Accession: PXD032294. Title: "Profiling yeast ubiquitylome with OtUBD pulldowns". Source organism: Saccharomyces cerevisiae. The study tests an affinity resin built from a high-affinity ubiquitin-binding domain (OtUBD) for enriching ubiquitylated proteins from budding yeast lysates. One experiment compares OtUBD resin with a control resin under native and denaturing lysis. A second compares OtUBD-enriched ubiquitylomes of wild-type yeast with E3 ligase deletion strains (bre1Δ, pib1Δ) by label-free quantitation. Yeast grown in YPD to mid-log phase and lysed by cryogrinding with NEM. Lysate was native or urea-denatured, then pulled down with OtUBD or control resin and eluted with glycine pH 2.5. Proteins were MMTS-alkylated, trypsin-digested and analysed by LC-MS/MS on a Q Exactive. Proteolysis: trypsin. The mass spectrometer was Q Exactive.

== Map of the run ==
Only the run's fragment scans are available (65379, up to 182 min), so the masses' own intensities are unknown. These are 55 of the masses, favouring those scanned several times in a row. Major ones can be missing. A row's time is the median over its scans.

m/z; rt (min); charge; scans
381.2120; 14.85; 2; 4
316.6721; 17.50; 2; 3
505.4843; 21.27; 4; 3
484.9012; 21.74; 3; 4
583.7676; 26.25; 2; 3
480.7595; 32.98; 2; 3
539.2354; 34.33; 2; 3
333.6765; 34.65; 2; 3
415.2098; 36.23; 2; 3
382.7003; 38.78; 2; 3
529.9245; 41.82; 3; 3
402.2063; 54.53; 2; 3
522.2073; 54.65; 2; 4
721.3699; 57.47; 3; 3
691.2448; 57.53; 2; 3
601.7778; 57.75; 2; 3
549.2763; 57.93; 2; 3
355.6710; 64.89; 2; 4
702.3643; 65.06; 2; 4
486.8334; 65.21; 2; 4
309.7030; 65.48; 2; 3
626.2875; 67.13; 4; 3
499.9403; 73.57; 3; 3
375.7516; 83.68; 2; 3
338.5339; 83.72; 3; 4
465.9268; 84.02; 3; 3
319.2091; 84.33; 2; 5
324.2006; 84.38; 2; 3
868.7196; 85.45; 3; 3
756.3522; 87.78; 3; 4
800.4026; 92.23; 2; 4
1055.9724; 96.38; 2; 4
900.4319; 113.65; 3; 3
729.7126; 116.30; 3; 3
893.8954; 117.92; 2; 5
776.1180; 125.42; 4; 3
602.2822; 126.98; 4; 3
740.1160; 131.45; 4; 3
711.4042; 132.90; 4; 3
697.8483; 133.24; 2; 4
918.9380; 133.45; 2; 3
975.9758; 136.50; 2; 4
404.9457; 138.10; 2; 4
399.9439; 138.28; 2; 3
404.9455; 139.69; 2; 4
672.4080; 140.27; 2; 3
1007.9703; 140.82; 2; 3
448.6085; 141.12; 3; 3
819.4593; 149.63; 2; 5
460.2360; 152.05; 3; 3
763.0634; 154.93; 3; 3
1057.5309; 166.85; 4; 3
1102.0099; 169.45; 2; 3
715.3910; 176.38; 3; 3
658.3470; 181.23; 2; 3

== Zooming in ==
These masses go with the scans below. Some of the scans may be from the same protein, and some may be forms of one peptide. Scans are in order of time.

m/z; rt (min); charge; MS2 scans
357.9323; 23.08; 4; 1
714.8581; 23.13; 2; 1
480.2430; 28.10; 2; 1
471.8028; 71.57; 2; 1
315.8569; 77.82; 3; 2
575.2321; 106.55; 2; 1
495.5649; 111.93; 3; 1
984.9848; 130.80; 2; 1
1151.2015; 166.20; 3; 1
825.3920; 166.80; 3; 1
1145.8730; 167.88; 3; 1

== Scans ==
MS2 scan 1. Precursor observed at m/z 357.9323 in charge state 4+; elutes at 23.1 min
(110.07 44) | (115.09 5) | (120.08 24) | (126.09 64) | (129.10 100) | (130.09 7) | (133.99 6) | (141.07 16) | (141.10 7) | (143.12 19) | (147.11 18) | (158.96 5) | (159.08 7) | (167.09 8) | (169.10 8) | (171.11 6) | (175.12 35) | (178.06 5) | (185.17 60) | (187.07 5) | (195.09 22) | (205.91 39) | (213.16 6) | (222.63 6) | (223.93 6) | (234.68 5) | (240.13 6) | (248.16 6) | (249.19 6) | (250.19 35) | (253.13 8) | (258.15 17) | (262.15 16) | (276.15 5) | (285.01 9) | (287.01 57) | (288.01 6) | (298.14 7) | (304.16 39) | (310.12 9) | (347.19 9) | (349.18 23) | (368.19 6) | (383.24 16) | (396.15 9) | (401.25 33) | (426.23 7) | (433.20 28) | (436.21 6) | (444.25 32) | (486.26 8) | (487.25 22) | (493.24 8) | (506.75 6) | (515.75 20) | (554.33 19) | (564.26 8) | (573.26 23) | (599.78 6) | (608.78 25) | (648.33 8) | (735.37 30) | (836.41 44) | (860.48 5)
Fragment annotation:
175.12 y1 +R
304.16 y2 +E
433.20 y3 +E
648.33 y5 +SK
735.37 y6 +S
368.19 y6(2+)
836.41 y7 +T
515.75 y9(2+) +GH
573.26 y10(2+) +D
608.78 y11(2+) +A
213.16 b2 +IV
506.75 y9-H2O(2+)
564.26 y10-H2O(2+)
599.78 y11-H2O(2+)
185.17 a2
310.12 internal DGH
110.07 immonium H
Rank 1: IVADGHTSSKEER
Estimated confidence: 99%
Other possibilities: none
Protein: Oligomycin resistance ATP-dependent permease YOR1 (YOR1, P53049)

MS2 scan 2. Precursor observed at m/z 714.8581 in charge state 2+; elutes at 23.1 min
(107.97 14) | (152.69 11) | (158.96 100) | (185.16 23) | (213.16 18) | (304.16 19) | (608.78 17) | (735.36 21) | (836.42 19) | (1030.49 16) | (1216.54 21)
Same neutral mass as scan 1, at another charge and at about the same time. Shared peaks include that scan's b2, y2, y6, y7 and y11(2+).
Fragment annotation:
304.16 y2 +ER
735.36 y6
836.42 y7 +T
1030.49 y9 +GH
1216.54 y11 +AD
608.78 y11(2+)
213.16 b2 +IV
185.16 a2
Rank 1: IVADGHTSSKEER
Estimated confidence: 90%
Other possibilities: none
Protein: Oligomycin resistance ATP-dependent permease YOR1 (YOR1, P53049)

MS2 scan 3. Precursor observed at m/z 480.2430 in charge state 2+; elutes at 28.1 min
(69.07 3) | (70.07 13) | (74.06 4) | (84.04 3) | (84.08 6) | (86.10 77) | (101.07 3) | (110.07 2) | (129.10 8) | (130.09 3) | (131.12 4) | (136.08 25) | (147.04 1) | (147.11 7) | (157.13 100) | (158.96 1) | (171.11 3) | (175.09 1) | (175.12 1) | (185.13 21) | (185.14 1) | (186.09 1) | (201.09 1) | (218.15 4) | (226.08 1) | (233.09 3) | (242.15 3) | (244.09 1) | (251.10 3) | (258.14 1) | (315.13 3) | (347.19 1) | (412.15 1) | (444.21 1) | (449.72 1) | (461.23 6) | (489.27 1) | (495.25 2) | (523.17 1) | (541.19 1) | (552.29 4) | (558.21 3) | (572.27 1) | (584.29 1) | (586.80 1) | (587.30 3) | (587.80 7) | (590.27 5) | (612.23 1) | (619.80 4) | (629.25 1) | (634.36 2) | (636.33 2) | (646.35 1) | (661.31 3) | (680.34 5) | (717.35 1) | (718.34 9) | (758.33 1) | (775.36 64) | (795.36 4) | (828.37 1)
Fragment annotation:
147.11 y1 +K
218.15 y2 +A
347.19 y3 +E
461.23 y4 +N
590.27 y5 +E
661.31 y6 +A
718.34 y7 +G
775.36 y8 +G
185.13 b2 +AI
242.15 b3 +G
129.10 y1-H2O
130.09 y1-NH3
444.21 y4-NH3
572.27 y5-H2O
758.33 y8-NH3
795.36 b9-H2O
157.13 a2
171.11 internal IG
186.09 internal GGA
201.09 internal AE
226.08 internal EN-H2O
244.09 internal EN
315.13 internal AEN
84.04 immonium E-H2O
84.08 immonium K-NH3
86.10 immonium L/I
Rank 1: AIGGAENEAK
Estimated confidence: 99%
Other possibilities: none
Protein: Serine/threonine-protein phosphatase T (PPT1, P53043)

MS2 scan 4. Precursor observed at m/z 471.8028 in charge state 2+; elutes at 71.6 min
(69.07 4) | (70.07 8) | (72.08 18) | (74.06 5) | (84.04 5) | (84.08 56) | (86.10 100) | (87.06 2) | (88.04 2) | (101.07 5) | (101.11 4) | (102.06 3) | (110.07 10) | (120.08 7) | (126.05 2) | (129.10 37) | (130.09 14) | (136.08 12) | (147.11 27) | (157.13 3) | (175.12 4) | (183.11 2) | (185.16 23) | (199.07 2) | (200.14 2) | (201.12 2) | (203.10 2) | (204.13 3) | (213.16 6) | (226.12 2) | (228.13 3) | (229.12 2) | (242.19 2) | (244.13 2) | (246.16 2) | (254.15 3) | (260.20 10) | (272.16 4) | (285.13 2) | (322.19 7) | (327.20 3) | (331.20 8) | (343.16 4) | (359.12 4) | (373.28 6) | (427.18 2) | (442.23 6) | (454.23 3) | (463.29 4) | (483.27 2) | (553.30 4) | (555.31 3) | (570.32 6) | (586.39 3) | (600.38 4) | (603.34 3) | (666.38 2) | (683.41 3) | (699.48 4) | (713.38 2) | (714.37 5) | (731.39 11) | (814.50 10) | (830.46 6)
Fragment annotation:
147.11 y1 +K
260.20 y2 +L
373.28 y3 +L
586.39 y5 +NV
699.48 y6 +L
814.50 y7 +D
244.13 b2 +KD
570.32 b5 +LNV
683.41 b6 +L
129.10 y1-H2O
130.09 y1-NH3
242.19 y2-H2O
226.12 b2-H2O
454.23 b4-NH3
553.30 b5-NH3
666.38 b6-NH3
101.11 a1
463.29 precursor-NH3(2+)
185.16 internal VL-CO
200.14 internal LN-CO
201.12 internal DL-CO
213.16 internal VL
228.13 internal LN
229.12 internal DL
327.20 internal LNV
343.16 internal DLN
442.23 internal DLNV
72.08 immonium V
84.08 immonium K-NH3
86.10 immonium L/I
87.06 immonium N
88.04 immonium D
Rank 1: KDLNVLLK
Estimated confidence: 99%
Other possibilities: none
Protein: Serine/threonine-protein phosphatase T (PPT1, P53043)

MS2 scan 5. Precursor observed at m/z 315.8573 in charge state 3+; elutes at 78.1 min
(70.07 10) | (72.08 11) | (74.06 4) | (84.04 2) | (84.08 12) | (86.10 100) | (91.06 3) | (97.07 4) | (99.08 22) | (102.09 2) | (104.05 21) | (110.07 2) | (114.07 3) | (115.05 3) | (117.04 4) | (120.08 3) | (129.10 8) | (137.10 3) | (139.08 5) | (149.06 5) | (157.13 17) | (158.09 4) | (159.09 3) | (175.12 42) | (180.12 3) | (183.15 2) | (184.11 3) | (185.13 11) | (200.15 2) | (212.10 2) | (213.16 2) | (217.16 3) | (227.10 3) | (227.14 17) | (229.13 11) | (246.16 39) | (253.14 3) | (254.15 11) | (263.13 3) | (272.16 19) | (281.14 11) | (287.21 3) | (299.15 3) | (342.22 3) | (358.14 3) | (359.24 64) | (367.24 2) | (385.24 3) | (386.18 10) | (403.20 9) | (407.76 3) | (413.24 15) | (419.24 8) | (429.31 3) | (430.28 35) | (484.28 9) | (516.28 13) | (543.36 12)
Fragment annotation:
175.12 y1 +R
246.16 y2 +A
359.24 y3 +I
180.12 y3(2+)
430.28 y4 +A
516.28 b4
158.09 y1-NH3
229.13 y2-NH3
342.22 y3-NH3
157.13 internal AI-CO
185.13 internal AI
72.08 immonium V
84.08 immonium K-NH3
86.10 immonium L/I
104.05 immonium M
Rank 1: [+42.0106]-M[+15.9949]VVKAIAR
Estimated confidence: 90%
Other possibilities: none
Protein: Large ribosomal subunit protein mL43 (MRPL51, Q06090)

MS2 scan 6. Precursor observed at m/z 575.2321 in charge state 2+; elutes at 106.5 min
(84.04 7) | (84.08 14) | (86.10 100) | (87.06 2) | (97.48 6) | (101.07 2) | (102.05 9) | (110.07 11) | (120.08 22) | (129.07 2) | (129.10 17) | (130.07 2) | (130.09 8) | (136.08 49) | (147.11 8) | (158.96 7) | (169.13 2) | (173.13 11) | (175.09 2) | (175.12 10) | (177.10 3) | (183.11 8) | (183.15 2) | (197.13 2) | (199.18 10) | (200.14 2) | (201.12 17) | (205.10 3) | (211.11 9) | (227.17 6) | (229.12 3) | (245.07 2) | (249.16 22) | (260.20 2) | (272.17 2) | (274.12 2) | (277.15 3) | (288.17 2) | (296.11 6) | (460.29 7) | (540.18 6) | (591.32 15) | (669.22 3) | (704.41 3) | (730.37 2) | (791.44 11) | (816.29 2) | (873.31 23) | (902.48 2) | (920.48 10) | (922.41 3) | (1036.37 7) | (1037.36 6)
Fragment annotation:
147.11 y1 +K
296.11 y2 +C[+45.9877]
540.18 y4 +DE
669.22 y5 +E
816.29 y6 +F
873.31 y7 +G
1036.37 y8 +Y
277.15 b2 +IY
129.10 y1-H2O
130.09 y1-NH3
249.16 a2
177.10 internal GF-CO
205.10 internal GF
245.07 internal ED
84.04 immonium E-H2O
84.08 immonium K-NH3
86.10 immonium L/I
102.05 immonium E
120.08 immonium F
136.08 immonium Y
Rank 1: IYGFEDEC[+45.9877]K
Estimated confidence: 99%
Other possibilities: none
Protein: Serine/threonine-protein phosphatase T (PPT1, P53043)

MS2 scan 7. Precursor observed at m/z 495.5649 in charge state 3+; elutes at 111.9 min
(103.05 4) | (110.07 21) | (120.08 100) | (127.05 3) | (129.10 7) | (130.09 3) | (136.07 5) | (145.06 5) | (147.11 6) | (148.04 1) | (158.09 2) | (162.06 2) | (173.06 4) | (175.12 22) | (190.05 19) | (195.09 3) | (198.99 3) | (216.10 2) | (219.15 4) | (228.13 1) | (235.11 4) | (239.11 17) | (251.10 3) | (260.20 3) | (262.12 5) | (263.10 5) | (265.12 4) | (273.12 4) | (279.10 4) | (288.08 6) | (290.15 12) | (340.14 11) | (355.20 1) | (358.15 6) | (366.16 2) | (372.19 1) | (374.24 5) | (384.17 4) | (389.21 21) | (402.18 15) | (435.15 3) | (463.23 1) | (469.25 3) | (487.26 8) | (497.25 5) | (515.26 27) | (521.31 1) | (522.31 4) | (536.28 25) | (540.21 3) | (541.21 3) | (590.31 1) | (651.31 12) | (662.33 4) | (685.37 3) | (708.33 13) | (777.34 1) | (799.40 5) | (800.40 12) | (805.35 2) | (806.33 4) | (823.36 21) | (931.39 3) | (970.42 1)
Fragment annotation:
175.12 y1 +R
290.15 y2 +D
389.21 y3 +V
536.28 y4 +F
651.31 y5 +D
708.33 y6 +G
823.36 y7 +N[+0.9840]
970.42 y8 +F
239.11 b2 +HT
402.18 b3 +Y
515.26 b4 +L
662.33 b5 +F
158.09 y1-NH3
273.12 y2-NH3
372.19 y3-NH3
805.35 y7-H2O
806.33 y7-NH3
384.17 b3-H2O
497.25 b4-H2O
931.39 b8-H2O
487.26 a4
145.06 internal N[+0.9840]G-CO
173.06 internal N[+0.9840]G
235.11 internal FN[+0.9840]-CO
263.10 internal FN[+0.9840]
265.12 internal TY
288.08 internal N[+0.9840]GD
435.15 internal FN[+0.9840]GD
110.07 immonium H
120.08 immonium F
136.07 immonium Y
Rank 1: HTYLFN[+0.9840]GDFVDR
Estimated confidence: 99%
Other possibilities: none
Protein: Serine/threonine-protein phosphatase T (PPT1, P53043)

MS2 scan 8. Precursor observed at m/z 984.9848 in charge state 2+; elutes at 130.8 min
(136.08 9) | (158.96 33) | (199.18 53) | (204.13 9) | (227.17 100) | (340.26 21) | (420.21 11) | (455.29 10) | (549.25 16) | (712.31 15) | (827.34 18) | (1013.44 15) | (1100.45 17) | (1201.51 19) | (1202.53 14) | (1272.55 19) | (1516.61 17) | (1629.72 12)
Fragment annotation:
204.13 y2 +GK
420.21 y4 +TD
549.25 y5 +E
712.31 y6 +Y
827.34 y7 +D
1013.44 y9 +SV
1100.45 y10 +S
1201.51 y11 +T
1272.55 y12 +A
1516.61 y14 +DE
1629.72 y15 +L
227.17 b2 +IL
340.26 b3 +I
199.18 a2
136.08 immonium Y
Rank 1: ILILDEATSSVDYETDGK
Estimated confidence: 99%
Other possibilities: none
Protein: Oligomycin resistance ATP-dependent permease YOR1 (YOR1, P53049)

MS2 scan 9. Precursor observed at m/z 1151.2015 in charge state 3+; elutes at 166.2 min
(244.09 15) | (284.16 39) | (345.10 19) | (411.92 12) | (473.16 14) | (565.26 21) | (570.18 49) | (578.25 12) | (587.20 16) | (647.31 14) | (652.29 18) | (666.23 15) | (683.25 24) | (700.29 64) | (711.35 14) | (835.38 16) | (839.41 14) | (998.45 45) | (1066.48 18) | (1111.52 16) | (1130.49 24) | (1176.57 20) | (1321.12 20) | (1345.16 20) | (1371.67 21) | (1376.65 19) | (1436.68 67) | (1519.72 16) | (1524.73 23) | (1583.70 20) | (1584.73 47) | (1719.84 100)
Fragment annotation:
565.26 y6
652.29 y7 +S
1130.49 y11
1371.67 y13 +IK
1376.65 y25(2+)
345.10 b3 +NDD
473.16 b4 +Q
587.20 b5 +N
700.29 b6 +L
1066.48 y20-NH3(2+)
570.18 b5-NH3
683.25 b6-NH3
1584.73 b14-H2O
244.09 internal DQ
Rank 1: NDDQNLIIETFEAVEHPDIKPM[+15.9949]AYSN[+0.9840]GGFGL
Estimated confidence: 80%
Other possibilities: none
Protein: Serine/threonine-protein phosphatase T (PPT1, P53043), if the peptide is right

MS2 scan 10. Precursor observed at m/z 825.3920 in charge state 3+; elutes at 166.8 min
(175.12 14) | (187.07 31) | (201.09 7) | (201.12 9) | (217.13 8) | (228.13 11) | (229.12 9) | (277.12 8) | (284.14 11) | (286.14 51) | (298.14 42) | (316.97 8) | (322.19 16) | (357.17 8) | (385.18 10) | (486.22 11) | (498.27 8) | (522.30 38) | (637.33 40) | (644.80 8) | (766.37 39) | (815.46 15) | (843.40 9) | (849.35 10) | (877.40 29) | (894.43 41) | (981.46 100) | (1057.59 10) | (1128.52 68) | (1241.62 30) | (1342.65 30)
Fragment annotation:
175.12 y1 +R
322.19 y2 +F
522.30 y4 +SI
637.33 y5 +D
766.37 y6 +E
894.43 y7 +Q
981.46 y8 +S
1128.52 y9 +F
1241.62 y10 +L
1342.65 y11 +T
187.07 b2 +GE
286.14 b3 +V
357.17 b4 +A
486.22 b5 +E
849.35 b8 +FDT
877.40 y7-NH3
201.09 internal AE
201.12 internal SI
229.12 internal EV
284.14 internal PW
385.18 internal TPW
498.27 internal PWTL
Rank 1: GEVAEFDTPWTLFSQEDSIFR
Estimated confidence: 99%
Other possibilities: none
Protein: Oligomycin resistance ATP-dependent permease YOR1 (YOR1, P53049)

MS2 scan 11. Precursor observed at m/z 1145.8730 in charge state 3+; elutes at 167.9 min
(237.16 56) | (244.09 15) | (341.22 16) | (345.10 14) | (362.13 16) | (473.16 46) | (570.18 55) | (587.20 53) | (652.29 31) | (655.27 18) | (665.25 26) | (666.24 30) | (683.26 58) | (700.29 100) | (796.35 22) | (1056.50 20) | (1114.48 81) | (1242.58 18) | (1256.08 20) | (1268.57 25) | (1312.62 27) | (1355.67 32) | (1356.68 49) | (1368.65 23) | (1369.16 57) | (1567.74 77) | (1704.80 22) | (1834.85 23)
Fragment annotation:
652.29 y7
1114.48 y11
1242.58 y12 +K
1355.67 y13 +I
1567.74 y15 +PD
1704.80 y16 +H
1368.65 y25(2+)
345.10 b3 +NDD
473.16 b4 +Q
587.20 b5 +N
700.29 b6 +L
570.18 b5-NH3
683.26 b6-NH3
796.35 b7-NH3
244.09 internal DQ
341.22 internal NLI
665.25 internal PMAYSN[+0.9840]
1356.68 y13 M+1
1369.16 y25(2+) M+1
Rank 1: NDDQNLIIETFEAVEHPDIKPMAYSN[+0.9840]GGFGL
Estimated confidence: 80%
Other possibilities: none
Protein: Serine/threonine-protein phosphatase T (PPT1, P53043), if the peptide is right

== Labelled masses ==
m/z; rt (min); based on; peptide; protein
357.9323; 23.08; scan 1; IVADGHTSSKEER; YOR1
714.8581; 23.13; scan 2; IVADGHTSSKEER; YOR1
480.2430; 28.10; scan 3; AIGGAENEAK; PPT1
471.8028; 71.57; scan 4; KDLNVLLK; PPT1
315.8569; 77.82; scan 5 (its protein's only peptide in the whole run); [+42.0106]-M[+15.9949]VVKAIAR; MRPL51 (rests on one peptide)
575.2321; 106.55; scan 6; IYGFEDEC[+45.9877]K; PPT1
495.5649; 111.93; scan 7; HTYLFN[+0.9840]GDFVDR; PPT1
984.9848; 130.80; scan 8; ILILDEATSSVDYETDGK; YOR1
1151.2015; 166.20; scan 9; NDDQNLIIETFEAVEHPDIKPM[+15.9949]AYSN[+0.9840]GGFGL (uncertain); PPT1, if the peptide is right
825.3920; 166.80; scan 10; GEVAEFDTPWTLFSQEDSIFR; YOR1
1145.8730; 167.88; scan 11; NDDQNLIIETFEAVEHPDIKPMAYSN[+0.9840]GGFGL (uncertain); PPT1, if the peptide is right

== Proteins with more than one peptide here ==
- Scans 1, 2, 8 and 10: 3 peptides of Oligomycin resistance ATP-dependent permease YOR1 (YOR1, P53049). These scans cover residues 859-871, 1387-1404 and 1440-1460 of its 1477 residues.
- Scans 3, 4, 6 and 7: 4 peptides of Serine/threonine-protein phosphatase T (PPT1, P53043). These scans cover residues 101-108, 135-144, 271-282 and 319-327 of its 513 residues. Scans 9 and 11 may belong here too.